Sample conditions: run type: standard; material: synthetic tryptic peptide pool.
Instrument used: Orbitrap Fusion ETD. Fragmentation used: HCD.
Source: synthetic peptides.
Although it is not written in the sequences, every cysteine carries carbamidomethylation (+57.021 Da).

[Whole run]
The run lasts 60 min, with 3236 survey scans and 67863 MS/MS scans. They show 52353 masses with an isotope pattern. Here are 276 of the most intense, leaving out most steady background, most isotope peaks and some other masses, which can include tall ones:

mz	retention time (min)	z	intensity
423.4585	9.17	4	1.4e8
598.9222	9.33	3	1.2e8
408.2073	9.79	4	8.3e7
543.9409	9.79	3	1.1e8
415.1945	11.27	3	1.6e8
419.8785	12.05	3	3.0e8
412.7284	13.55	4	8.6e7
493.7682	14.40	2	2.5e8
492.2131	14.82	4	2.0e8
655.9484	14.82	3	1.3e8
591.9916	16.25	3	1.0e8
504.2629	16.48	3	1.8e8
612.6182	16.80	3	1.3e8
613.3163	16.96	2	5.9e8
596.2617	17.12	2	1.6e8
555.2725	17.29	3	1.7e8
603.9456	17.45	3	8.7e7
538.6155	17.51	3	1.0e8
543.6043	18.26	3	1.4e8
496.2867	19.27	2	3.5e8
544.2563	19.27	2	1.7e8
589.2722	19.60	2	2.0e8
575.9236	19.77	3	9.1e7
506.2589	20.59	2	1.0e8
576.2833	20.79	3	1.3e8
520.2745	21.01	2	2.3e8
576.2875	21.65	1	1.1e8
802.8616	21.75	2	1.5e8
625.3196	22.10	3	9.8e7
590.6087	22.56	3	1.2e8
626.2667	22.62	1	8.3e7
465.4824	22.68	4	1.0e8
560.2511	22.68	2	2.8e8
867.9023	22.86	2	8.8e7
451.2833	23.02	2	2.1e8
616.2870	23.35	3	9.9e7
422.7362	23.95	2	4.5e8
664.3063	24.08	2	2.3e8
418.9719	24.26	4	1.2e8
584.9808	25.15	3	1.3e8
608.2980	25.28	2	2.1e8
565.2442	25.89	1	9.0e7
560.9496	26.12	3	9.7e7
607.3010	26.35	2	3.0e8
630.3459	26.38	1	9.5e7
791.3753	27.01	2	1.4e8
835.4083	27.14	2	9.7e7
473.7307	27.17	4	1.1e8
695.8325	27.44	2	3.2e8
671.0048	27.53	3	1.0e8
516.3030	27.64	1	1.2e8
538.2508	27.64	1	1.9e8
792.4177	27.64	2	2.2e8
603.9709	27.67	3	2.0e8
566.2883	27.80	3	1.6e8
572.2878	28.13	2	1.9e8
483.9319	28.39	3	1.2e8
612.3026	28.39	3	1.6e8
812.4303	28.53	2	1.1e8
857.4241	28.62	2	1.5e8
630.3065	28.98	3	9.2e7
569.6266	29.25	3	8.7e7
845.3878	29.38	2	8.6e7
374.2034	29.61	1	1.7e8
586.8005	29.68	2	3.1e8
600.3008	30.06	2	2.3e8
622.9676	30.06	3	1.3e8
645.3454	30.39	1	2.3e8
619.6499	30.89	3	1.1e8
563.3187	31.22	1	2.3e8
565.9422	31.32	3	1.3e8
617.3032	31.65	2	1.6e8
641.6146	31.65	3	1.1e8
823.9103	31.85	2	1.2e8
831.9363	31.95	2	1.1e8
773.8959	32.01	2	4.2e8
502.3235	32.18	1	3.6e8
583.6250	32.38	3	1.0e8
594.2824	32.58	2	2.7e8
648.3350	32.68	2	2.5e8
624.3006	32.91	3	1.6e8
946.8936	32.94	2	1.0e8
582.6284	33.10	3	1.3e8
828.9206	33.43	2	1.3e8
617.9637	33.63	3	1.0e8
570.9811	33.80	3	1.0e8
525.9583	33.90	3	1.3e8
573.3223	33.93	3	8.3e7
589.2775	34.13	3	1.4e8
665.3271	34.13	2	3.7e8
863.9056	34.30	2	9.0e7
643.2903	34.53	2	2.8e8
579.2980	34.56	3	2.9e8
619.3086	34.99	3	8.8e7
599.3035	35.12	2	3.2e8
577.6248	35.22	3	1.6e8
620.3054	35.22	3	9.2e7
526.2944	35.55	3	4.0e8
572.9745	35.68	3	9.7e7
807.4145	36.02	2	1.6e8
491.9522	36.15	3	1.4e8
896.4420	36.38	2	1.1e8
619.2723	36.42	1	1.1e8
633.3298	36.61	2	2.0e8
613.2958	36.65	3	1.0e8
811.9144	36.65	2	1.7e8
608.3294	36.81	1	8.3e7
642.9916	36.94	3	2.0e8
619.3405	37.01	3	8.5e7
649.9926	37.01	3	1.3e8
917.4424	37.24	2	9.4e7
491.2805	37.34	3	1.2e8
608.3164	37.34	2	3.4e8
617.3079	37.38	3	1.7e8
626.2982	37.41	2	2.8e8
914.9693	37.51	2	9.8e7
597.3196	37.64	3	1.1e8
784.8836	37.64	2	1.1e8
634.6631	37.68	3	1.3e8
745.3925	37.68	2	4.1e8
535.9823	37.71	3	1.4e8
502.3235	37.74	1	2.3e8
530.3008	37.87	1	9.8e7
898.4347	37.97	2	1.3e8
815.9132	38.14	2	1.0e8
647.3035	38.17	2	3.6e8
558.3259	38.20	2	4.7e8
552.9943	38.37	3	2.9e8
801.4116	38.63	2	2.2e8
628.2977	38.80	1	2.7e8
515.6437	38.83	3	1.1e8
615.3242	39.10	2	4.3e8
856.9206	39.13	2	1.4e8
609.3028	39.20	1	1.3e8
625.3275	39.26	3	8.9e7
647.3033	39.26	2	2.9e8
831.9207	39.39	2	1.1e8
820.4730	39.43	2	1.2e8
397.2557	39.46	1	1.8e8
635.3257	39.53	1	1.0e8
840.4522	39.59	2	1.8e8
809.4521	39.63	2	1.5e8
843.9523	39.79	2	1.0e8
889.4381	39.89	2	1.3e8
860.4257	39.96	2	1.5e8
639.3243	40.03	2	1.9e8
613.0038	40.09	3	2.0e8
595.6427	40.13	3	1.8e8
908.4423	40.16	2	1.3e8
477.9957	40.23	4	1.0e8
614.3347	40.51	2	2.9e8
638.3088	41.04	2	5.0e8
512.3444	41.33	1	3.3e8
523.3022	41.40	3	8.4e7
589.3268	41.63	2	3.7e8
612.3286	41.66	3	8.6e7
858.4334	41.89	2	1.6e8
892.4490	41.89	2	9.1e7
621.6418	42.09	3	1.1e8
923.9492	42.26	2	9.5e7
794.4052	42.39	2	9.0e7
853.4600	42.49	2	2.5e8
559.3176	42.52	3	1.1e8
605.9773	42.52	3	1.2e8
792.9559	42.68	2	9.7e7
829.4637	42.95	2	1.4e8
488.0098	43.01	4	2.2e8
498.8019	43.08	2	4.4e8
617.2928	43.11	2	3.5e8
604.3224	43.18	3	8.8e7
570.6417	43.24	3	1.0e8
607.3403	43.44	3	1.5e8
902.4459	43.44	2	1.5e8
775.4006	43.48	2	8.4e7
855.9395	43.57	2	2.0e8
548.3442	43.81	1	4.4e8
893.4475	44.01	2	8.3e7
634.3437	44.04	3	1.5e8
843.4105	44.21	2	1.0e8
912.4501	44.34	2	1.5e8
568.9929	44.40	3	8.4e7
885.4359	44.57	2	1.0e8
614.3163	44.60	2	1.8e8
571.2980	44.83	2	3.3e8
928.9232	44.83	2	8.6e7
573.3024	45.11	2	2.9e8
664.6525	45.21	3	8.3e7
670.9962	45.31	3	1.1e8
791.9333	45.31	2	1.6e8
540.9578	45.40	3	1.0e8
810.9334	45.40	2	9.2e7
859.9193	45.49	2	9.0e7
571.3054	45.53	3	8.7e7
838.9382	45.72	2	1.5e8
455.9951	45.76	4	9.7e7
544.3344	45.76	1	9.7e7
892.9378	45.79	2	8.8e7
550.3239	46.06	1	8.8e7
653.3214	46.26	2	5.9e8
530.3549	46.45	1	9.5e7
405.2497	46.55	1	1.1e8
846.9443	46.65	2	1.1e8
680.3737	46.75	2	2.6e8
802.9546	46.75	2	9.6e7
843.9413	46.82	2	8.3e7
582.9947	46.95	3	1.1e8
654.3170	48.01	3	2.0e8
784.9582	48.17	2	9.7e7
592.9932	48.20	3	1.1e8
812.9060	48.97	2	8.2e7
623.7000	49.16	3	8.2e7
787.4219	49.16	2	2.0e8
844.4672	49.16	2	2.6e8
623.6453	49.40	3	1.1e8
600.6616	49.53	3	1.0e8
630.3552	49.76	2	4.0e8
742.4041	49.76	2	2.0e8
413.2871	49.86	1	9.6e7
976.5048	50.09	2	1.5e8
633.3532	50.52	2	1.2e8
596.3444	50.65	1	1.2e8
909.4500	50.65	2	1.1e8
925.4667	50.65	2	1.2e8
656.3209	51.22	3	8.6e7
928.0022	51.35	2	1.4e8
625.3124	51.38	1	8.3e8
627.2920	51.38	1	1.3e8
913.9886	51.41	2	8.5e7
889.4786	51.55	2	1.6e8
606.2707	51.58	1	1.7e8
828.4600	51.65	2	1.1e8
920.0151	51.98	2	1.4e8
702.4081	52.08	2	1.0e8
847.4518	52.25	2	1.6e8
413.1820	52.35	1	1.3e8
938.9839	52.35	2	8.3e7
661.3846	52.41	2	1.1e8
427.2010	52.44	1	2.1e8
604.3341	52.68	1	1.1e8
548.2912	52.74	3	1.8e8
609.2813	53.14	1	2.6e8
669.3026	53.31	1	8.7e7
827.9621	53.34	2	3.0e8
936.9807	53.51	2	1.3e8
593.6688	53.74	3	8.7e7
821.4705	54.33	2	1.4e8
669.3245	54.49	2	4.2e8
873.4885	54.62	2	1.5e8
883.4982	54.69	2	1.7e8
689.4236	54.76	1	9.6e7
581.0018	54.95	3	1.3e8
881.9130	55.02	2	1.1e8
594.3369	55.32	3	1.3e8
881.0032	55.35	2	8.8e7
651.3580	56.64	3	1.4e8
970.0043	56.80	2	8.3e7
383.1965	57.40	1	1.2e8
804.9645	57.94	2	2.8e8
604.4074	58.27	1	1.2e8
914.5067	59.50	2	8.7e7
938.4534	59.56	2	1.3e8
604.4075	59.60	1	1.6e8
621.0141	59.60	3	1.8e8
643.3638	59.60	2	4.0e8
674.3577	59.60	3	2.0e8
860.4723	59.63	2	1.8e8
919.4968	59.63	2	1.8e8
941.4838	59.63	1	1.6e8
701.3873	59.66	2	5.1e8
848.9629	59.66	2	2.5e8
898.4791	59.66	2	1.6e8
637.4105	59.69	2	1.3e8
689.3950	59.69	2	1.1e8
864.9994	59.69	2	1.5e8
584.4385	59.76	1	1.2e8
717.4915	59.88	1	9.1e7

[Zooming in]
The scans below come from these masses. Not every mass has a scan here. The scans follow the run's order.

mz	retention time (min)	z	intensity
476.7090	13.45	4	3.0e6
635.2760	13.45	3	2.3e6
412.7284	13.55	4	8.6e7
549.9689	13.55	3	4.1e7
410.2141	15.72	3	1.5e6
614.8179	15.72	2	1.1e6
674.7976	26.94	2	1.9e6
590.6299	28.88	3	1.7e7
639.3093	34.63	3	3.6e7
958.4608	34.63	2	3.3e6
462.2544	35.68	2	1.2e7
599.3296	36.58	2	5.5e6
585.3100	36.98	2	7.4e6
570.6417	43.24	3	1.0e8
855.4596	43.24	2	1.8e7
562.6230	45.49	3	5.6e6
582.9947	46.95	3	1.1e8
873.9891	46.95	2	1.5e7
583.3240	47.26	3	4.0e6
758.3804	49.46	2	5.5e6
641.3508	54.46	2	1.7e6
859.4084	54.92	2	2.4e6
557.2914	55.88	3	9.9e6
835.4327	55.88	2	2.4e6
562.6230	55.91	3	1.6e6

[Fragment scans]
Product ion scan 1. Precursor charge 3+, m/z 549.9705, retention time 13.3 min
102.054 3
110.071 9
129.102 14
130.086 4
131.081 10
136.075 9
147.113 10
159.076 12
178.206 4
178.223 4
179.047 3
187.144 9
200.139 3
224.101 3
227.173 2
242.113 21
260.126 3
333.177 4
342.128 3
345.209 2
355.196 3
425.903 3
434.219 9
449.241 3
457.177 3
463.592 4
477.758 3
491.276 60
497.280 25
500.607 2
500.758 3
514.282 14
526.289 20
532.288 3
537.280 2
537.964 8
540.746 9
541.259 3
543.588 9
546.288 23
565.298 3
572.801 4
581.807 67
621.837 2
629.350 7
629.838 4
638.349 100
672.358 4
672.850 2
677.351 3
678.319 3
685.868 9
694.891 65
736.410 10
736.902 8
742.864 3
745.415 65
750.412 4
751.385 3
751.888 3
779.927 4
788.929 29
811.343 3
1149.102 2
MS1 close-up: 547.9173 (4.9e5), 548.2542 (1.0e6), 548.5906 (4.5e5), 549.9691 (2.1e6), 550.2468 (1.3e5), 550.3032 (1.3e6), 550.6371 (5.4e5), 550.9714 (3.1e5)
Fragment assignments:
147.113  y1 +K
333.177  y3 +GE
434.219  y4 +T
477.758  y8^2
546.288  y9^2 +H
581.807  y10^2 +A
638.349  y11^2 +L
694.891  y12^2 +L
463.592  y12^3
745.415  y13^2 +T
497.280  y13^3
788.929  y14^2 +S
526.289  y14^3
159.076  b2 +AS
260.126  b3 +T
129.102  y1-18
130.086  y1-17
537.280  y9-18^2
572.801  y10-18^2
629.350  y11-18^2
629.838  y11-17^2
736.410  y13-18^2
736.902  y13-17^2
779.927  y14-18^2
242.113  b3-18
355.196  b4-18
131.081  a2
227.173  internal-LL
102.054  imm E
110.071  imm H
Sequences that fit:
1) ASTLLAHQRVHTGEK, secure

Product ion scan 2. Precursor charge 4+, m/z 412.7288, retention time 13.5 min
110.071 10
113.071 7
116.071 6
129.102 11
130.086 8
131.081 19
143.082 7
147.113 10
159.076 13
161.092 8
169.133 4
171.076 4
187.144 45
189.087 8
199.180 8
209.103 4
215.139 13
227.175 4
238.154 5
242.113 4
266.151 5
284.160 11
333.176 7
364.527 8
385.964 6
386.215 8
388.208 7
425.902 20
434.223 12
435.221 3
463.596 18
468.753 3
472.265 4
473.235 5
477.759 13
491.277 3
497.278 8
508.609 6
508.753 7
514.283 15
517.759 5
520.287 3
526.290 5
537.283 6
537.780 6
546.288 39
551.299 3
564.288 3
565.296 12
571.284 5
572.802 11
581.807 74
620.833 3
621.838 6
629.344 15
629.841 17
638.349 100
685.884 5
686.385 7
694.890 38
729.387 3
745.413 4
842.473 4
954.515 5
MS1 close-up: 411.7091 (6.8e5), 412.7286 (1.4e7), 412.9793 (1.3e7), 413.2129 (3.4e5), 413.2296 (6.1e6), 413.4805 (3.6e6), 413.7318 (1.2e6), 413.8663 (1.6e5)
Same neutral mass as scan 1, in a different charge state and at about the same time. Recurring here: that scan's y9^2, y10^2, y11^2, y12^2, y12^3, y13^2, y13^3 and y14^3.
Fragment assignments:
147.113  y1 +K
333.176  y3 +GE
434.223  y4 +T
571.284  y5 +H
954.515  y8 +QRV
477.759  y8^2
546.288  y9^2 +H
364.527  y9^3
581.807  y10^2 +A
388.208  y10^3
638.349  y11^2 +L
425.902  y11^3
694.890  y12^2 +L
463.596  y12^3
745.413  y13^2 +T
497.278  y13^3
526.290  y14^3 +S
159.076  b2 +AS
129.102  y1-18
130.086  y1-17
209.103  y4-17^2
468.753  y8-18^2
537.283  y9-18^2
537.780  y9-17^2
572.802  y10-18^2
629.344  y11-18^2
629.841  y11-17^2
685.884  y12-18^2
242.113  b3-18
131.081  a2
161.092  internal-ST-28
171.076  internal-ST-18
187.144  internal-TL-28
189.087  internal-ST
199.180  internal-LL-28
215.139  internal-TL
227.175  internal-LL
110.071  imm H
435.221  y4+i
686.385  y12-18^2+i
Sequences that fit:
1) ASTLLAHQRVHTGEK, secure

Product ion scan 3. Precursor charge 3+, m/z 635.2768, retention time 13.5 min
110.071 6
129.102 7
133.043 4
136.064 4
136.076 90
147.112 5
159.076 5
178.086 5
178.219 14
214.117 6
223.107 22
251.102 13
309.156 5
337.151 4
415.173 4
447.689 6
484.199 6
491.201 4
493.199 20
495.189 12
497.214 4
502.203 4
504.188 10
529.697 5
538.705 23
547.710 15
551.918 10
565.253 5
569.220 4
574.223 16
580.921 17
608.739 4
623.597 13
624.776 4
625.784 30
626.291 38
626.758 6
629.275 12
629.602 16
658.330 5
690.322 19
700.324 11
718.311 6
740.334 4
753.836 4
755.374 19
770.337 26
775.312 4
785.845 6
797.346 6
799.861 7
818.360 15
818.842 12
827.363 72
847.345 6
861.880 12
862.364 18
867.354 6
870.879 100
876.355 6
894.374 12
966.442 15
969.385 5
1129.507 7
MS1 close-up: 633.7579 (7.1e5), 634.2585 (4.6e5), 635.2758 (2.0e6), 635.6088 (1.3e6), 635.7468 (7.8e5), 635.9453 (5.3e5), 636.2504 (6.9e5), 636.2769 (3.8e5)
Fragment assignments:
700.324  y6
966.442  y8 +HE
1129.507  y9 +Y
565.253  y9^2
690.322  y11^2 +LH
770.337  y12^2 +C
827.363  y13^2 +N
870.879  y14^2 +S
580.921  y14^3
251.102  b2 +YS
775.312  b6
799.861  b12^2
624.776  y10-18^2
818.360  y13-18^2
818.842  y13-17^2
861.880  y14-18^2
862.364  y14-17^2
223.107  a2
337.151  a3
629.275  precursor-18^3
629.602  precursor-17^3
159.076  internal-TG
110.071  imm H
133.043  imm C(cam)
136.076  imm Y
Sequences that fit:
1) YSNCLHYHERTHTGE, secure

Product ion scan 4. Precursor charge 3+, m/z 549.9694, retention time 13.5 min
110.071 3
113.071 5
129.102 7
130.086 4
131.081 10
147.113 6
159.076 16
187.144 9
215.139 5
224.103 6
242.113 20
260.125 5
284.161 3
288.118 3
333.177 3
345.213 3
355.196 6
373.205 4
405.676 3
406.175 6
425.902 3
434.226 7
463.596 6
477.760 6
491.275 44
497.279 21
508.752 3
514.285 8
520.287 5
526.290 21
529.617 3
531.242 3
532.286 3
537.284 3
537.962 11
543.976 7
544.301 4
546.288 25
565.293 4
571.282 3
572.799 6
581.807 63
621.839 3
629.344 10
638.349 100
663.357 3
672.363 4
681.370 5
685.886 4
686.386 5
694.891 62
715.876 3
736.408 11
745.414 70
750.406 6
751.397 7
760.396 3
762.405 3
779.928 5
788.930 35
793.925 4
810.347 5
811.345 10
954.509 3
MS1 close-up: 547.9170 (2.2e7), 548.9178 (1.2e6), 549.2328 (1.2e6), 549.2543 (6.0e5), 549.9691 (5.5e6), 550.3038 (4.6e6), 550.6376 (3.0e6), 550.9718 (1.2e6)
Same neutral mass as scan 2, in a different charge state and at about the same time. Recurring here: scan 2's y9^2, y10^2, y11^2, y12^2, y12^3, y13^2, y13^3 and y14^3.
Fragment assignments:
147.113  y1 +K
333.177  y3 +GE
434.226  y4 +T
571.282  y5 +H
954.509  y8 +QRV
477.760  y8^2
546.288  y9^2 +H
581.807  y10^2 +A
638.349  y11^2 +L
694.891  y12^2 +L
463.596  y12^3
745.414  y13^2 +T
497.279  y13^3
788.930  y14^2 +S
526.290  y14^3
159.076  b2 +AS
260.125  b3 +T
373.205  b4 +L
751.397  b14^2
129.102  y1-18
130.086  y1-17
537.284  y9-18^2
572.799  y10-18^2
629.344  y11-18^2
685.886  y12-18^2
736.408  y13-18^2
779.928  y14-18^2
242.113  b3-18
355.196  b4-18
131.081  a2
345.213  a4
187.144  internal-TL-28
215.139  internal-TL
288.118  internal-TGE
110.071  imm H
686.386  y12-18^2+i
Sequences that fit:
1) ASTLLAHQRVHTGEK, secure

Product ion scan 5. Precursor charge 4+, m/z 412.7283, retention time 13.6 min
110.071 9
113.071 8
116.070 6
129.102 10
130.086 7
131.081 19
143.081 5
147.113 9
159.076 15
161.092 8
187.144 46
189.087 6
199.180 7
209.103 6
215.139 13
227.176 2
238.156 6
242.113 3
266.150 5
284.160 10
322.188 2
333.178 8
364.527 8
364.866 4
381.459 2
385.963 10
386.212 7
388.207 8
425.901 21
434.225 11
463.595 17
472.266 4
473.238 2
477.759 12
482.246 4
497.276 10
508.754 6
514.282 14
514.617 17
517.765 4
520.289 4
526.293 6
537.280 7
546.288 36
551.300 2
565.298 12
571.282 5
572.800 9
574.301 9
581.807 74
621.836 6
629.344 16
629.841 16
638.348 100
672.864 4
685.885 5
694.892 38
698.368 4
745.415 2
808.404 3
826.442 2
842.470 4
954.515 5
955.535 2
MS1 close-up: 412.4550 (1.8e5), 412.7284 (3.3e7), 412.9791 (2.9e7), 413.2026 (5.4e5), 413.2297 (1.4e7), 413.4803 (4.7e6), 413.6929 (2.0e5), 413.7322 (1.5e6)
The same precursor as scan 2 and at about the same time. The peaks in common include scan 2's y10^3, y11^2, y11^3, y12^2, y12^3, y13^2, y13^3 and y14^3.
Fragment assignments:
147.113  y1 +K
333.178  y3 +GE
434.225  y4 +T
571.282  y5 +H
954.515  y8 +QRV
477.759  y8^2
546.288  y9^2 +H
364.527  y9^3
581.807  y10^2 +A
388.207  y10^3
638.348  y11^2 +L
425.901  y11^3
694.892  y12^2 +L
463.595  y12^3
745.415  y13^2 +T
497.276  y13^3
526.293  y14^3 +S
159.076  b2 +AS
129.102  y1-18
130.086  y1-17
209.103  y4-17^2
537.280  y9-18^2
572.800  y10-18^2
629.344  y11-18^2
629.841  y11-17^2
685.885  y12-18^2
242.113  b3-18
131.081  a2
161.092  internal-ST-28
187.144  internal-TL-28
189.087  internal-ST
199.180  internal-LL-28
215.139  internal-TL
227.176  internal-LL
322.188  internal-LAH
110.071  imm H
364.866  y9^3+i
Sequences that fit:
1) ASTLLAHQRVHTGEK, secure

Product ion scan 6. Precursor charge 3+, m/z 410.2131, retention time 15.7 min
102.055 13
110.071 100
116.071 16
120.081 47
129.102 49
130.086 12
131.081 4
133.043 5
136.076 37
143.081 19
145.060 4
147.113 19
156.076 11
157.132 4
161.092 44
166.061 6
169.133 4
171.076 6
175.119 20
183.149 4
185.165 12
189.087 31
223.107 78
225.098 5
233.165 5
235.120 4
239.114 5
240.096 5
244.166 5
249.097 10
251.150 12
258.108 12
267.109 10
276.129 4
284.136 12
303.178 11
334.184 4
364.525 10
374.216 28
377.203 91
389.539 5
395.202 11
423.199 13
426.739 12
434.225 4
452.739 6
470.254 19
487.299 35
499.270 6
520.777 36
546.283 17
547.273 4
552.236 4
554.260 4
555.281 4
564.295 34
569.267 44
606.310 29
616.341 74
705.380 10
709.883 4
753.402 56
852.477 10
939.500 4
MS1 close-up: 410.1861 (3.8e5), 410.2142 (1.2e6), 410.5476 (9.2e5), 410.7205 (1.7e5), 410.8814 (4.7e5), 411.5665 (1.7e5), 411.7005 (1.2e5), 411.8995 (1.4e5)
Fragment assignments:
175.119  y1 +R
303.178  y2 +Q
374.216  y3 +A
487.299  y4 +L
616.341  y5 +E
753.402  y6 +H
377.203  y6^2
852.477  y7 +V
426.739  y7^2
939.500  y8 +S
470.254  y8^2
520.777  y9^2 +T
564.295  y10^2 +S
189.087  b2 +TS
171.076  b2-18
161.092  a2
239.114  internal-HE-28
249.097  internal-HE-18
267.109  internal-HE
102.055  imm E
110.071  imm H
Sequences that fit:
1) TSTSVHELAQR, secure

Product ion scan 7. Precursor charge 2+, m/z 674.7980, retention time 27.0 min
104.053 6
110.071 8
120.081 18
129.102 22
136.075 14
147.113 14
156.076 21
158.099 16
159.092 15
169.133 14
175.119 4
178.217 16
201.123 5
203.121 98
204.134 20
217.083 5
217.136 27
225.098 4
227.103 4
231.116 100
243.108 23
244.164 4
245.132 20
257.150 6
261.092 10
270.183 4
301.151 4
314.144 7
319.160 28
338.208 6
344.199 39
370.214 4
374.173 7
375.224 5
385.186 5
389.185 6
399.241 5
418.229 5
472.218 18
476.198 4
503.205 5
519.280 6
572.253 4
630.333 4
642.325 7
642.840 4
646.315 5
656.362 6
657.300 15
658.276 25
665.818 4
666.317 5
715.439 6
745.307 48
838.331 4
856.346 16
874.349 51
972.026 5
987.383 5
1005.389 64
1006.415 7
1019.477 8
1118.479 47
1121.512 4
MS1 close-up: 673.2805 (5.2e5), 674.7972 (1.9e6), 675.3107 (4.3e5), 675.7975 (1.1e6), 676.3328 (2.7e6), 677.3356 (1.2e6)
Fragment assignments:
156.076  y1 +H
243.108  y2 +S
314.144  y3 +A
385.186  y4 +A
472.218  y5 +S
658.276  y7 +GE
745.307  y8 +S
874.349  y9 +E
1005.389  y10 +M
503.205  y10^2
1118.479  y11 +I
231.116  b2 +MV
344.199  b3 +I
225.098  y2-18
856.346  y9-18
987.383  y10-18
203.121  a2
217.083  internal-ES
217.136  internal-IM-28
245.132  internal-IM
261.092  internal-ME
374.173  internal-IME
104.053  imm M
110.071  imm H
Sequences that fit:
1) MVIMESGESAASH, secure

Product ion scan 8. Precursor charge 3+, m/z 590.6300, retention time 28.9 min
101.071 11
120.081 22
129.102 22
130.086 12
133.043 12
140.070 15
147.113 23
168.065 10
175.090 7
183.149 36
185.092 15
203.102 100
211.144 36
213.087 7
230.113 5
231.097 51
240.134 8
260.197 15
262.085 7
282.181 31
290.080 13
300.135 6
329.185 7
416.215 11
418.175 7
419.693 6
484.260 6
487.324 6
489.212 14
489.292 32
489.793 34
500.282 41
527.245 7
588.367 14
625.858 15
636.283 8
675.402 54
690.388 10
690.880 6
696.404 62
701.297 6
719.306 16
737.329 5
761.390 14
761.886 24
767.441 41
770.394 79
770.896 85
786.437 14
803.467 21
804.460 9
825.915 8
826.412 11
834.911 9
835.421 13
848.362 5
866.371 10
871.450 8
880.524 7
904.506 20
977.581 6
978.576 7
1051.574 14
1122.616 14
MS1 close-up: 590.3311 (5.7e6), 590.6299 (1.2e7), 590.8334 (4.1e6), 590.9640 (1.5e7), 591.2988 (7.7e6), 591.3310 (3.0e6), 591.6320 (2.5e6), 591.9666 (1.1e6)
Fragment assignments:
147.113  y1 +K
260.197  y2 +I
487.324  y4 +NL
588.367  y5 +T
675.402  y6 +S
803.467  y7 +Q
904.506  y8 +T
1051.574  y9 +F
1122.616  y10 +A
625.858  y11^2 +K
690.388  y12^2 +E
770.394  y13^2 +C
834.911  y14^2 +E
231.097  b2 +TE
719.306  b6
866.371  b7 +F
129.102  y1-18
130.086  y1-17
786.437  y7-17
761.390  y13-18^2
761.886  y13-17^2
825.915  y14-18^2
826.412  y14-17^2
213.087  b2-18
701.297  b6-18
848.362  b7-18
203.102  a2
230.113  internal-TQ
262.085  internal-EC-28
290.080  internal-EC
329.185  internal-EKA
416.215  internal-STNL
418.175  internal-CEK
489.212  internal-CEKA
101.071  imm Q
120.081  imm F
133.043  imm C(cam)
690.880  y12^2+i
770.896  y13^2+i
804.460  y7+i
835.421  y14^2+i
Sequences that fit:
1) TECEKAFTQSTNLIK, secure

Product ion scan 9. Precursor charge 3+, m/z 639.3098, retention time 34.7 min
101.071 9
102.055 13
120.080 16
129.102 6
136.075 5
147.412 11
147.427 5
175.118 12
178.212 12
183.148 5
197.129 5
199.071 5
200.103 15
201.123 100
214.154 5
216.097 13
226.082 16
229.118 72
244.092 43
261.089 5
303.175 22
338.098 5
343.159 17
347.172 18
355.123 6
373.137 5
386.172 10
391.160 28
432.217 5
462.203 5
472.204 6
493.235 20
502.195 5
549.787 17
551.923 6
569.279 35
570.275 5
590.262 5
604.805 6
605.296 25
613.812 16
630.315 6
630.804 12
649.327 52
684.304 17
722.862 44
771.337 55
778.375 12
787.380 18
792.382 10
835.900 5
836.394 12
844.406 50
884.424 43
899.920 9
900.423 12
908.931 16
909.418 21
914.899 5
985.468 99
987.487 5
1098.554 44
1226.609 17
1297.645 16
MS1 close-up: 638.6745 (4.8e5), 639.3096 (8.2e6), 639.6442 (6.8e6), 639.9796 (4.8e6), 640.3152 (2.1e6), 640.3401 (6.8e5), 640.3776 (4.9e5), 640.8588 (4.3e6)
Fragment assignments:
175.118  y1 +R
303.175  y2 +Q
432.217  y3 +E
569.279  y4 +H
684.304  y5 +D
771.337  y6 +S
386.172  y6^2
884.424  y7 +L
985.468  y8 +T
493.235  y8^2
1098.554  y9 +L
1226.609  y10 +Q
613.812  y10^2
1297.645  y11 +A
649.327  y11^2
722.862  y12^2 +F
787.380  y13^2 +E
844.406  y14^2 +N
908.931  y15^2 +E
229.118  b2 +VE
343.159  b3 +N
472.204  b4 +E
604.805  y10-18^2
605.296  y10-17^2
778.375  y13-18^2
835.900  y14-17^2
899.920  y15-18^2
201.123  a2
200.103  internal-AQ
216.097  internal-EN-28
226.082  internal-EN-18
244.092  internal-EN
347.172  internal-FAQ
355.123  internal-ENE-18
373.137  internal-ENE
391.160  internal-NEF
462.203  internal-NEFA
101.071  imm Q
102.055  imm E
120.080  imm F
570.275  y4+i
900.423  y15-18^2+i
909.418  y15^2+i
Sequences that fit:
1) VENEFAQLTLSDHEQR, secure

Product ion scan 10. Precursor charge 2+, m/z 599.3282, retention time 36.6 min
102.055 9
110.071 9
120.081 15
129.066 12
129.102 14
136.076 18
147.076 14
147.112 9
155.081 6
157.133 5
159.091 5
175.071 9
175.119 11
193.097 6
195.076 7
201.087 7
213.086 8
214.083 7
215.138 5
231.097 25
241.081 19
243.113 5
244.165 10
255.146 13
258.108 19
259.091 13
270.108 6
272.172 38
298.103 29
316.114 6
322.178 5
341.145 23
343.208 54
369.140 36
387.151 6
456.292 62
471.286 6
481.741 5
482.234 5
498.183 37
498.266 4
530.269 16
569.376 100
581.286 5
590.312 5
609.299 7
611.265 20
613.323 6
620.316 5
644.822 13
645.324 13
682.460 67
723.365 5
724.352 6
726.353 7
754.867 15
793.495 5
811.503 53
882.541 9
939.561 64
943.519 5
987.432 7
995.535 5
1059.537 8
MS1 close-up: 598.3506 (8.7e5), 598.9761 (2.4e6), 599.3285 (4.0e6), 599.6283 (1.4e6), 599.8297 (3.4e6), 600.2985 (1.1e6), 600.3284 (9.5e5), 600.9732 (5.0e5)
Fragment assignments:
175.119  y1 +R
272.172  y2 +P
343.208  y3 +A
456.292  y4 +L
569.376  y5 +L
682.460  y6 +I
811.503  y7 +E
882.541  y8 +A
939.561  y9 +G
259.091  b2 +EE
316.114  b3 +G
387.151  b4 +A
255.146  y2-17
793.495  y7-18
241.081  b2-18
298.103  b3-18
369.140  b4-18
498.183  b5-18
611.265  b6-18
724.352  b7-18
102.055  a1
231.097  a2
129.066  internal-GA
201.087  internal-AE
258.108  internal-EGA
Sequences that fit:
1) EEGAEILLAPR, secure

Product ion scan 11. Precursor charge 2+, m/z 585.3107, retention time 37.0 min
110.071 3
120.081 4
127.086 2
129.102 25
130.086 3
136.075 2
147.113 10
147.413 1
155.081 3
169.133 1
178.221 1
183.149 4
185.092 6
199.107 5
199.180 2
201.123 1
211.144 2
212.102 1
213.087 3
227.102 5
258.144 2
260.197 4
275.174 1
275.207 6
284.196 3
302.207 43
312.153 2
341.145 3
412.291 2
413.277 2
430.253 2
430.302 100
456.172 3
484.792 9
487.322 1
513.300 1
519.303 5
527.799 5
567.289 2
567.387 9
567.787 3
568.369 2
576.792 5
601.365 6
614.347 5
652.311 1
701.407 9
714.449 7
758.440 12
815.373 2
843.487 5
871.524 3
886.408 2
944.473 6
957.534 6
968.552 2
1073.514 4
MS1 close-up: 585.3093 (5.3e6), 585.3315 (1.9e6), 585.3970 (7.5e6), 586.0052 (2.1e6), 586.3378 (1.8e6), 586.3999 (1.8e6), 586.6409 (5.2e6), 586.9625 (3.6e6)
Fragment assignments:
147.113  y1 +K
260.197  y2 +I
487.322  y4 +NL
601.365  y5 +N
714.449  y6 +L
843.487  y7 +E
957.534  y8 +N
527.799  y9^2 +P
213.087  b2 +DP
456.172  b4 +NE
129.102  y1-18
130.086  y1-17
185.092  a2
576.792  precursor-17^2
Sequences that fit:
1) DPNELNNLIK, secure

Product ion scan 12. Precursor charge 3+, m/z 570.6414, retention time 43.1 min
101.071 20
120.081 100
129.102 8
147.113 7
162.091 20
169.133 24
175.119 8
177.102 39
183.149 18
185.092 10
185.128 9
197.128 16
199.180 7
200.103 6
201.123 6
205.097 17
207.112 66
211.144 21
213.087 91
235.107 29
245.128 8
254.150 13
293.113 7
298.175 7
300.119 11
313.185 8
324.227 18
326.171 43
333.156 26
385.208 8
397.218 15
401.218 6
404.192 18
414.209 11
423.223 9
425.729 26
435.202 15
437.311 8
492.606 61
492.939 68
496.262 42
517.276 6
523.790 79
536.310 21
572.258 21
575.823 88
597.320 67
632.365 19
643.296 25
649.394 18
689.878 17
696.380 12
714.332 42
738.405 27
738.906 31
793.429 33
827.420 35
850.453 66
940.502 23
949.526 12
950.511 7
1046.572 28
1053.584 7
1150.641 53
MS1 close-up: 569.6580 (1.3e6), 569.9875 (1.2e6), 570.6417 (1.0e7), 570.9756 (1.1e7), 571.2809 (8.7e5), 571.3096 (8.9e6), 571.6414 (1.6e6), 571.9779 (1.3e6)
Fragment assignments:
175.119  y1 +R
496.262  y4 +PSH
696.380  y6 +VT
793.429  y7 +P
397.218  y7^2
850.453  y8 +G
425.729  y8^2
949.526  y9 +V
1046.572  y10 +P
523.790  y10^2
205.097  b2 +GF
333.156  b3 +Q
404.192  b4 +A
517.276  b5 +L
177.102  a2
254.150  internal-PVG
298.175  internal-PVT
313.185  internal-QAL
385.208  internal-VTPS
401.218  internal-FPVG
101.071  imm Q
120.081  imm F
Sequences that fit:
1) GFQALFPVGPVTPSHR, secure

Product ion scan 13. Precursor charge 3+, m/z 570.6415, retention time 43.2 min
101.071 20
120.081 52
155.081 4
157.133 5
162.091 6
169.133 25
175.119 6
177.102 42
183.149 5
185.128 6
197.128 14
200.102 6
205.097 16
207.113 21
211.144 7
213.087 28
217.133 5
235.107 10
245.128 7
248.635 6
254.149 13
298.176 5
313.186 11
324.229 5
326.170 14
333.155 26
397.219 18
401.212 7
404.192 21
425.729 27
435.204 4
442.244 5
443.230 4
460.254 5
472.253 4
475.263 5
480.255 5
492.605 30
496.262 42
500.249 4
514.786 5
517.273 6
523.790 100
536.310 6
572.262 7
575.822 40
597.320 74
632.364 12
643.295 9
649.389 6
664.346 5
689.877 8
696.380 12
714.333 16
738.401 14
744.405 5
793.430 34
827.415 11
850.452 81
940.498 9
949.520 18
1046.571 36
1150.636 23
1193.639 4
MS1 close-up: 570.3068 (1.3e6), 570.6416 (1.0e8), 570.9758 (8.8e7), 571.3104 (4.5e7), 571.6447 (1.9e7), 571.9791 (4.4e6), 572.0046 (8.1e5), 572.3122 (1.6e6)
Same precursor as scan 12 and at about the same time. The peaks in common include scan 12's y6, y7, y7^2, y8, y8^2, y9, y10 and y10^2.
Fragment assignments:
175.119  y1 +R
496.262  y4 +PSH
248.635  y4^2
696.380  y6 +VT
793.430  y7 +P
397.219  y7^2
850.452  y8 +G
425.729  y8^2
949.520  y9 +V
475.263  y9^2
1046.571  y10 +P
523.790  y10^2
1193.639  y11 +F
205.097  b2 +GF
333.155  b3 +Q
404.192  b4 +A
517.273  b5 +L
664.346  b6 +F
514.786  y10-18^2
744.405  y14-18^2
500.249  b5-17
177.102  a2
155.081  internal-GP
157.133  internal-AL-28
169.133  internal-PV-28
185.128  internal-AL
197.128  internal-PV
200.102  internal-QA
217.133  internal-FP-28
245.128  internal-FP
254.149  internal-PVG
298.176  internal-PVT
313.186  internal-QAL
401.212  internal-FPVG
460.254  internal-FQAL
101.071  imm Q
120.081  imm F
Sequences that fit:
1) GFQALFPVGPVTPSHR, secure

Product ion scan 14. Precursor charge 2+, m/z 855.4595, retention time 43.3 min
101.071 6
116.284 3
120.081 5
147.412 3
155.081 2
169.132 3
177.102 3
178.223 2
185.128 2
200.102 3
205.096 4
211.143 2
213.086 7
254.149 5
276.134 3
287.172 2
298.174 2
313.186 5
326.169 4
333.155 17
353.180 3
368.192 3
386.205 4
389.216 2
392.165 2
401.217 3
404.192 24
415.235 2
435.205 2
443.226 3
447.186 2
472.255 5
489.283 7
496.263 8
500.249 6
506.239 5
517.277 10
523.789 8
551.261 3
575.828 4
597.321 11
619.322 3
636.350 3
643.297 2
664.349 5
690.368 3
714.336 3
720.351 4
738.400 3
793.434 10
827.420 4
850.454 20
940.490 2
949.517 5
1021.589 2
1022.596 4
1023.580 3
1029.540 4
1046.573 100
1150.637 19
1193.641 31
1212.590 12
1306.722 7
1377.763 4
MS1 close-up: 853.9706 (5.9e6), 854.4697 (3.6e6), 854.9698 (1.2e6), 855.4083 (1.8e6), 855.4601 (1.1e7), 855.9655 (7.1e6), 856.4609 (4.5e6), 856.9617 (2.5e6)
Same neutral mass as scan 13, in a different charge state and at about the same time. Recurring here: that scan's b6, y4, y7, y8, y9, y10, y10^2 and y11.
Fragment assignments:
496.263  y4
793.434  y7 +PVT
850.454  y8 +G
949.517  y9 +V
1046.573  y10 +P
523.789  y10^2
1193.641  y11 +F
1306.722  y12 +L
1377.763  y13 +A
205.096  b2 +GF
333.155  b3 +Q
404.192  b4 +A
517.277  b5 +L
664.349  b6 +F
1029.540  y10-17
500.249  b5-17
177.102  a2
489.283  a5
636.350  a6
155.081  internal-GP
185.128  internal-AL
200.102  internal-QA
254.149  internal-PVG
276.134  internal-FQ
298.174  internal-PVT
313.186  internal-QAL
401.217  internal-FPVG
619.322  internal-PVTPSH
101.071  imm Q
120.081  imm F
Sequences that fit:
1) GFQALFPVGPVTPSHR, secure

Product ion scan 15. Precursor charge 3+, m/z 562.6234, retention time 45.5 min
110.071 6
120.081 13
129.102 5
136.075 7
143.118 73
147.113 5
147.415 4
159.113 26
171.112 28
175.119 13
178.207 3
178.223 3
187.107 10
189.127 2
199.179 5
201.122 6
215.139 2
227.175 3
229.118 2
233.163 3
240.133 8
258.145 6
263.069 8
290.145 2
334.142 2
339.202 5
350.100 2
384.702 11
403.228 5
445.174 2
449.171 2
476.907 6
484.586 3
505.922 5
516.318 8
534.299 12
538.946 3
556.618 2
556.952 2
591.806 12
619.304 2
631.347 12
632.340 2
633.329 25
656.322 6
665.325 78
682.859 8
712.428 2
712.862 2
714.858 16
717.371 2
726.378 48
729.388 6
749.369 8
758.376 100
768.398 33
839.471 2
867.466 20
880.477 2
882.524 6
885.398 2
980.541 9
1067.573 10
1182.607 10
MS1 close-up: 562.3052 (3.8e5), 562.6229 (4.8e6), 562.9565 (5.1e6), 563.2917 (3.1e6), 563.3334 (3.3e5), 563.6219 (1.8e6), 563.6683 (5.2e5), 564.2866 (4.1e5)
Fragment assignments:
175.119  y1 +R
290.145  y2 +D
403.228  y3 +L
516.318  y4 +I
631.347  y5 +D
768.398  y6 +H
384.702  y6^2
867.466  y7 +V
980.541  y8 +L
1067.573  y9 +S
534.299  y9^2
1182.607  y10 +D
591.806  y10^2
665.325  y11^2 +M[Oxidation]
714.858  y12^2 +V
476.907  y12^3
758.376  y13^2 +S
505.922  y13^3
538.946  y14^3 +V
171.112  b2 +AV
258.145  b3 +S
633.329  y11-64^2
656.322  y11-18^2
682.859  y12-64^2
726.378  y13-64^2
749.369  y13-18^2
240.133  b3-18
339.202  b4-18
143.118  a2
556.618  precursor-18^3
556.952  precursor-17^3
159.113  internal-VS-28
187.107  internal-VS
199.179  internal-IL-28
201.122  internal-SL
227.175  internal-IL
229.118  internal-DI
263.069  internal-M[Oxidation]D
334.142  internal-SVM[Oxidation]
350.100  internal-M[Oxidation]DS
449.171  internal-SVM[Oxidation]D
110.071  imm H
632.340  y5+i
Sequences that fit:
1) AVSVM[Oxidation]DSLVHDILDR, secure

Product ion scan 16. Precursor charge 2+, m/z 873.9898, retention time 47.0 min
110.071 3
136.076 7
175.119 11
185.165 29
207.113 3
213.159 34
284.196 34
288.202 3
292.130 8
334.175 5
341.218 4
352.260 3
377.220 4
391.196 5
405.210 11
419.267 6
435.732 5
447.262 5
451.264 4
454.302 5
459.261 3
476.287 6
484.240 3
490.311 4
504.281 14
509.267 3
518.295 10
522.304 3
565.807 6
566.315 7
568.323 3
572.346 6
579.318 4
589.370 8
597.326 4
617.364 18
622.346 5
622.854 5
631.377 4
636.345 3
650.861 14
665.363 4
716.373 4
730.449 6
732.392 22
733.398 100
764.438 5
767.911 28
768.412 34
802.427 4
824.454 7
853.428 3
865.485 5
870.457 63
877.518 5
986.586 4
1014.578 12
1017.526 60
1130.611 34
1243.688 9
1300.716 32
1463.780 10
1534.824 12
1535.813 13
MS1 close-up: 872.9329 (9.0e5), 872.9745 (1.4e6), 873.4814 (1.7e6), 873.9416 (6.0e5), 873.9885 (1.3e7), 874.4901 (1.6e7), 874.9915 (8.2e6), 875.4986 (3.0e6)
Fragment assignments:
175.119  y1 +R
288.202  y2 +L
451.264  y3 +Y
522.304  y4 +A
636.345  y5 +N
733.398  y6 +P
870.457  y7 +H
435.732  y7^2
1017.526  y8 +F
509.267  y8^2
1130.611  y9 +L
565.807  y9^2
1243.688  y10 +L
622.346  y10^2
1300.716  y11 +G
650.861  y11^2
1463.780  y12 +Y
732.392  y12^2
1534.824  y13 +A
767.911  y13^2
824.454  y14^2 +I
213.159  b2 +VI
284.196  b3 +A
447.262  b4 +Y
504.281  b5 +G
617.364  b6 +L
730.449  b7 +L
877.518  b8 +F
1014.578  b9 +H
716.373  y6-17
853.428  y7-17
185.165  a2
419.267  a4
476.287  a5
589.370  a6
986.586  a9
292.130  internal-AYG
334.175  internal-YGL
405.210  internal-IAYG
110.071  imm H
136.076  imm Y
566.315  y9^2+i
622.854  y10^2+i
768.412  y13^2+i
1535.813  y13+i
Sequences that fit:
1) VIAYGLLFHPNAYLR, secure

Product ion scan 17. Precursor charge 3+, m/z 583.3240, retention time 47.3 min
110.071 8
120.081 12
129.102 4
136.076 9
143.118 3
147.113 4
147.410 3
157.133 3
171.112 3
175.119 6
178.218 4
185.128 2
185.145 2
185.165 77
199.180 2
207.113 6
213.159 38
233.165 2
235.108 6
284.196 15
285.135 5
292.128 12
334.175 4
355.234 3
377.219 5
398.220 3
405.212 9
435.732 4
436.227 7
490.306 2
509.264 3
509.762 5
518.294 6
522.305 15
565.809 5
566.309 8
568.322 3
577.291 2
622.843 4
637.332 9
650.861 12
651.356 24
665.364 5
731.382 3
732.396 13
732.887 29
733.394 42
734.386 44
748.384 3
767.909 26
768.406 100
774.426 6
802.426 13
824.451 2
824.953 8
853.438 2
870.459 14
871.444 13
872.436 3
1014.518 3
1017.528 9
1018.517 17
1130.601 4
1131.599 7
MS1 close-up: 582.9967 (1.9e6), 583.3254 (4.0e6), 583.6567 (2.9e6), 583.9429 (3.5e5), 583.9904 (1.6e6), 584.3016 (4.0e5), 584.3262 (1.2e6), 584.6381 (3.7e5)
Against scan 16, the neutral mass is about 0.99 Da heavier. The peaks in common include that scan's b2, b3, y1 and y4. Moved by the same mass, divided by the ion's charge: that scan's y5 to 637.332, y6 to 734.386, y7 to 871.444, y7^2 to 436.227, y8 to 1018.517.
Fragment assignments:
175.119  y1 +R
522.305  y4 +AYL
637.332  y5 +N[Deamidated]
734.386  y6 +P
871.444  y7 +H
436.227  y7^2
1018.517  y8 +F
509.762  y8^2
1131.599  y9 +L
566.309  y9^2
622.843  y10^2 +L
651.356  y11^2 +G
732.887  y12^2 +Y
768.406  y13^2 +A
824.953  y14^2 +I
213.159  b2 +VI
284.196  b3 +A
185.165  a2
143.118  internal-GL-28
157.133  internal-IA-28
171.112  internal-GL
185.128  internal-IA
207.113  internal-AY-28
235.108  internal-AY
285.135  internal-FH
292.128  internal-AYG
334.175  internal-YGL
398.220  internal-LFH
405.212  internal-IAYG
110.071  imm H
120.081  imm F
136.076  imm Y
733.394  y12^2+i
872.436  y7+i
Sequences that fit:
1) VIAYGLLFHPN[Deamidated]AYLR, secure

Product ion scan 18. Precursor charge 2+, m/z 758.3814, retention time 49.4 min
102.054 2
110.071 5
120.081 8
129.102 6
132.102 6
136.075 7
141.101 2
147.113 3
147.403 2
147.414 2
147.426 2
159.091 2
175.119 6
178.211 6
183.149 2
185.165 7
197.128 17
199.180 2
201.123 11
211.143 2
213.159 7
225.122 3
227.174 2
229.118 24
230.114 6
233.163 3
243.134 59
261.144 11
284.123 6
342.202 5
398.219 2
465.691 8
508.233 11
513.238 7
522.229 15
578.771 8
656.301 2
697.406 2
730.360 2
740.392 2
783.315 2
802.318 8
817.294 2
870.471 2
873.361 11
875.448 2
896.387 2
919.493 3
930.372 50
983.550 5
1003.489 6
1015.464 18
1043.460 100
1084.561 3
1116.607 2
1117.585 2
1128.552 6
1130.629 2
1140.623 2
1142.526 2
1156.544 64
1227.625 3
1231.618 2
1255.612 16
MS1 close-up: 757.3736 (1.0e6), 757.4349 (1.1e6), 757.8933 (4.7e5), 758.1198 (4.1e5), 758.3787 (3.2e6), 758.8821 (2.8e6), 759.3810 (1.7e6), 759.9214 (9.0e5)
Fragment assignments:
132.102  y1 +L
261.144  y2 +E
398.219  b3 +IFH
802.318  b6 +DCE
873.361  b7 +A
930.372  b8 +G
465.691  b8^2
1043.460  b9 +L
522.229  b9^2
1156.544  b10 +L
578.771  b10^2
1255.612  b11 +V
243.134  y2-18
342.202  y3-18
233.163  a2
1015.464  a9
1128.552  a10
1227.625  a11
185.165  internal-LV-28
199.180  internal-LL-28
201.123  internal-VE-28
213.159  internal-LV
227.174  internal-LL
229.118  internal-VE
102.054  imm E
110.071  imm H
120.081  imm F
Sequences that fit:
1) IFHDCEAGLLVEL, secure

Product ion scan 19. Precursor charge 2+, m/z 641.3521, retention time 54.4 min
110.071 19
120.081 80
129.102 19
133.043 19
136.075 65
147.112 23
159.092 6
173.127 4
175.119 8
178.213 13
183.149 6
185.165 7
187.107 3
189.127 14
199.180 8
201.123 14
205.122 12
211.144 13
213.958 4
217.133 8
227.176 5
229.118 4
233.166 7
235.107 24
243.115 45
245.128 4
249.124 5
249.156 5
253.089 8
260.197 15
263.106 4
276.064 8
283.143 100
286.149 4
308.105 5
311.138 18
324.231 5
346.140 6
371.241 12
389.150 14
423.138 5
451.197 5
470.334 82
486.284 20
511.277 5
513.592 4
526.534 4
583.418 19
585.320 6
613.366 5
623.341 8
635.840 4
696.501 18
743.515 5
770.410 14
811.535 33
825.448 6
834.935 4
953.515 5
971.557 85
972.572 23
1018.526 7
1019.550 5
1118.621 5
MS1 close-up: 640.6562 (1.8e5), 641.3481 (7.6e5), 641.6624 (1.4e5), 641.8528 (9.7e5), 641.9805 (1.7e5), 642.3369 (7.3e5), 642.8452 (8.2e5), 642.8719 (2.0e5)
Fragment assignments:
147.112  y1 +K
260.197  y2 +L
470.334  y4 +PL
583.418  y5 +L
696.501  y6 +L
811.535  y7 +D
971.557  y8 +C
486.284  y8^2
1118.621  y9 +F
311.138  b2 +YF
129.102  y1-18
283.143  a2
183.149  internal-LP-28
199.180  internal-LL-28
201.123  internal-DL-28
211.144  internal-LP
227.176  internal-LL
229.118  internal-DL
276.064  internal-CD
308.105  internal-FC
324.231  internal-LLP
389.150  internal-CDL
423.138  internal-FCD
120.081  imm F
133.043  imm C(cam)
136.075  imm Y
972.572  y8+i
Sequences that fit:
1) YFCDLLPLLK, secure

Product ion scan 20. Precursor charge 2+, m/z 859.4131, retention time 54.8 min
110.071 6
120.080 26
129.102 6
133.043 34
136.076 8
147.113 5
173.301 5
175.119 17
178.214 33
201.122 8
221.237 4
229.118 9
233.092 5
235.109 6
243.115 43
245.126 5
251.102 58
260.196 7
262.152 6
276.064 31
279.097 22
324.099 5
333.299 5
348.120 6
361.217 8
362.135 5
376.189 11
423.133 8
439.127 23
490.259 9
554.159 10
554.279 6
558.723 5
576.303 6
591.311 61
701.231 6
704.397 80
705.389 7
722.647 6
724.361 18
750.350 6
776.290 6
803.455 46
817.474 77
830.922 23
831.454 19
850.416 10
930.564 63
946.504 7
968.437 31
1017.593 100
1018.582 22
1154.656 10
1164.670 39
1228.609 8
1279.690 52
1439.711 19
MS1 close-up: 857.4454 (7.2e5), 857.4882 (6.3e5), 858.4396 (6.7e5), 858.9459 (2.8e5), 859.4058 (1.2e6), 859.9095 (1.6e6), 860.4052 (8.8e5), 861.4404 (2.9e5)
Fragment assignments:
175.119  y1 +R
262.152  y2 +S
361.217  y3 +V
490.259  y4 +E
591.311  y5 +T
704.397  y6 +L
817.474  y7 +L
930.564  y8 +L
1017.593  y9 +S
1164.670  y10 +F
1279.690  y11 +D
1439.711  y12 +C
279.097  b2 +DY
439.127  b3 +C
554.159  b4 +D
701.231  b5 +F
245.126  y2-17
251.102  a2
850.416  precursor-18^2
201.122  internal-SL
229.118  internal-EV
235.109  internal-FS
276.064  internal-CD
324.099  internal-YC
423.133  internal-CDF
120.080  imm F
133.043  imm C(cam)
136.076  imm Y
705.389  y6+i
1018.582  y9+i
Sequences that fit:
1) DYCDFSLLLTEVSR, secure

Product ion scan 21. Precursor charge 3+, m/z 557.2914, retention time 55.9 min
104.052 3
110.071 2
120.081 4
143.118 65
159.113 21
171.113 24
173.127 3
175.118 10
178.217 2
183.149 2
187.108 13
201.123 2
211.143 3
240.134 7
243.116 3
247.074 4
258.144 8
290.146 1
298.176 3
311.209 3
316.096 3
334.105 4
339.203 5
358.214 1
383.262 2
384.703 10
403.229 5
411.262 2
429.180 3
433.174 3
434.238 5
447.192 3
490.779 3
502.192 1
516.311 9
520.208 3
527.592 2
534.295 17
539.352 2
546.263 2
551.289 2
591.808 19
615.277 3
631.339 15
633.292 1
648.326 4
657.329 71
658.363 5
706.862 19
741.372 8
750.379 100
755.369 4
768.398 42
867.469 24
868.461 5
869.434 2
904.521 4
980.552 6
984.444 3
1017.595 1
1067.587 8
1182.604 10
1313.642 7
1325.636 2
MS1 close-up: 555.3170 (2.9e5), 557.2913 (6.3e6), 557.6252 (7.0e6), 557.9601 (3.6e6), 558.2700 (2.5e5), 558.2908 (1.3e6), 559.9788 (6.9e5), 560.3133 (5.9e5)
Relative to scan 15, this peptide measures about 16.00 Da lighter. Recurring here: that scan's y6, y6^2, y7, y8, y9, y9^2, y10 and y10^2. Shifted by that mass, divided by the ion's charge: scan 15's y11^2 to 657.329, y12^2 to 706.862, y13^2 to 750.379.
Fragment assignments:
175.118  y1 +R
290.146  y2 +D
403.229  y3 +L
516.311  y4 +I
631.339  y5 +D
768.398  y6 +H
384.703  y6^2
867.469  y7 +V
434.238  y7^2
980.552  y8 +L
490.779  y8^2
1067.587  y9 +S
534.295  y9^2
1182.604  y10 +D
591.808  y10^2
1313.642  y11 +M
657.329  y11^2
706.862  y12^2 +V
750.379  y13^2 +S
171.113  b2 +AV
258.144  b3 +S
648.326  y11-18^2
741.372  y13-18^2
240.134  b3-18
339.203  b4-18
143.118  a2
551.289  precursor-18^3
159.113  internal-VS-28
173.127  internal-SL-28
187.108  internal-VS
201.123  internal-SL
247.074  internal-MD
316.096  internal-MDS-18
334.105  internal-MDS
433.174  internal-SVMD
447.192  internal-MDSL
104.052  imm M
110.071  imm H
868.461  y7+i
Sequences that fit:
1) AVSVMDSLVHDILDR, secure

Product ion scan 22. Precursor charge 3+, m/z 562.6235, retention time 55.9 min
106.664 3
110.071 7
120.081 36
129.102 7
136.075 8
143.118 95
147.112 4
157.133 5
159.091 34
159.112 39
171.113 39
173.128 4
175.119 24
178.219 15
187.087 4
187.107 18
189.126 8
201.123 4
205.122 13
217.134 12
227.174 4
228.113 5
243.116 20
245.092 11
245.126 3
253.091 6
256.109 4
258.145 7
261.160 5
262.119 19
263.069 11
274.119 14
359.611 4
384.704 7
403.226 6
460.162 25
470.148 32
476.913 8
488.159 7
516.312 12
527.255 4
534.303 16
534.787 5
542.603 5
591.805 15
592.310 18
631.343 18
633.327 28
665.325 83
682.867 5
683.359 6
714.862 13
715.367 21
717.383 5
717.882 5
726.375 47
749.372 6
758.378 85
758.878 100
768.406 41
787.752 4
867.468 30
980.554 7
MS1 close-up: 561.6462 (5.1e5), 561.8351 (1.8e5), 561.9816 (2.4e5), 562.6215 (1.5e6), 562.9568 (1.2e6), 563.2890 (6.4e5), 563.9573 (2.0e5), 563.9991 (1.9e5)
The same precursor as scan 15, but 10 min later. The peaks in common include that scan's y6^2, y7, y8, y10^2, y11^2, y12^2, y12^3 and y13^2.
Fragment assignments:
175.119  y1 +R
403.226  y3 +LD
516.312  y4 +I
631.343  y5 +D
768.406  y6 +H
384.704  y6^2
867.468  y7 +V
980.554  y8 +L
591.805  y10^2 +DS
665.325  y11^2 +M[Oxidation]
714.862  y12^2 +V
476.913  y12^3
758.378  y13^2 +S
171.113  b2 +AV
258.145  b3 +S
633.327  y11-64^2
682.867  y12-64^2
726.375  y13-64^2
749.372  y13-18^2
143.118  a2
159.112  internal-VS-28
173.128  internal-SL-28
187.107  internal-VS
201.123  internal-SL
227.174  internal-IL
253.091  internal-HD
263.069  internal-M[Oxidation]D
110.071  imm H
592.310  y10^2+i
683.359  y12-64^2+i
715.367  y12^2+i
758.878  y13^2+i
Sequences that fit:
1) AVSVM[Oxidation]DSLVHDILDR, secure

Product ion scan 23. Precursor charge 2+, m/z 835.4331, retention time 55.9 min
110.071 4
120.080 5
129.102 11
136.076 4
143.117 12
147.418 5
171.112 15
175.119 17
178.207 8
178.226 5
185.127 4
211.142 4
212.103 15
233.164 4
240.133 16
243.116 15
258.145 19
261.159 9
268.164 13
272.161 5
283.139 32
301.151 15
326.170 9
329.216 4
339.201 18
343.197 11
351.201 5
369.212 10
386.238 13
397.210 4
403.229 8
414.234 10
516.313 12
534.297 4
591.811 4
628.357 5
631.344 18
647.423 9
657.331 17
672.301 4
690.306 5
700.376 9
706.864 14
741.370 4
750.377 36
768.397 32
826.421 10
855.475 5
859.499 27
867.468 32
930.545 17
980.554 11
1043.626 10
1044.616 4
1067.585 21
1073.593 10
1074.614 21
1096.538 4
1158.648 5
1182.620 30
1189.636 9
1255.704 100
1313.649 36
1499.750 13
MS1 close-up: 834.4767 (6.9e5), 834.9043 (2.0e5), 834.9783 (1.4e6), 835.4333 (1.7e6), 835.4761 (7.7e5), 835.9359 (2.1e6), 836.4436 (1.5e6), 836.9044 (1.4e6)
The same neutral mass as scan 21, in a different charge state and at about the same time. Shared peaks include scan 21's y9, y9^2, y10, y10^2, y11, y11^2, y12^2 and y13^2.
Fragment assignments:
175.119  y1 +R
403.229  y3 +LD
516.313  y4 +I
631.344  y5 +D
768.397  y6 +H
867.468  y7 +V
980.554  y8 +L
1067.585  y9 +S
534.297  y9^2
1182.620  y10 +D
591.811  y10^2
1313.649  y11 +M
657.331  y11^2
706.864  y12^2 +V
1499.750  y13 +S
750.377  y13^2
171.112  b2 +AV
258.145  b3 +S
690.306  b7
741.370  y13-18^2
240.133  b3-18
339.201  b4-18
672.301  b7-18
143.117  a2
826.421  precursor-18^2
110.071  imm H
Sequences that fit:
1) AVSVMDSLVHDILDR, secure

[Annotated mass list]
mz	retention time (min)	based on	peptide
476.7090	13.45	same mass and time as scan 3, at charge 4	YSNCLHYHERTHTGE
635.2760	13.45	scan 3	YSNCLHYHERTHTGE
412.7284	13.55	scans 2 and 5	ASTLLAHQRVHTGEK
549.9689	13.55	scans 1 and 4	ASTLLAHQRVHTGEK
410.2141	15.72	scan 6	TSTSVHELAQR
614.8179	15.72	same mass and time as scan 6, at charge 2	TSTSVHELAQR
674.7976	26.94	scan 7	MVIMESGESAASH
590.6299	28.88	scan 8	TECEKAFTQSTNLIK
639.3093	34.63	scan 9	VENEFAQLTLSDHEQR
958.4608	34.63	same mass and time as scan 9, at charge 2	VENEFAQLTLSDHEQR
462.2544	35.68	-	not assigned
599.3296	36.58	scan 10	EEGAEILLAPR
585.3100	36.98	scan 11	DPNELNNLIK
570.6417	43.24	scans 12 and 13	GFQALFPVGPVTPSHR
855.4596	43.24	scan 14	GFQALFPVGPVTPSHR
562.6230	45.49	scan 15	AVSVM[Oxidation]DSLVHDILDR
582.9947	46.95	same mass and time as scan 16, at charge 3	VIAYGLLFHPNAYLR
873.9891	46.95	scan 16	VIAYGLLFHPNAYLR
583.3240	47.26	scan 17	VIAYGLLFHPN[Deamidated]AYLR
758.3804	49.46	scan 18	IFHDCEAGLLVEL
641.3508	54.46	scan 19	YFCDLLPLLK
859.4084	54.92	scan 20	DYCDFSLLLTEVSR
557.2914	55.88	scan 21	AVSVMDSLVHDILDR
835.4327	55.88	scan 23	AVSVMDSLVHDILDR
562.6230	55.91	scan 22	AVSVM[Oxidation]DSLVHDILDR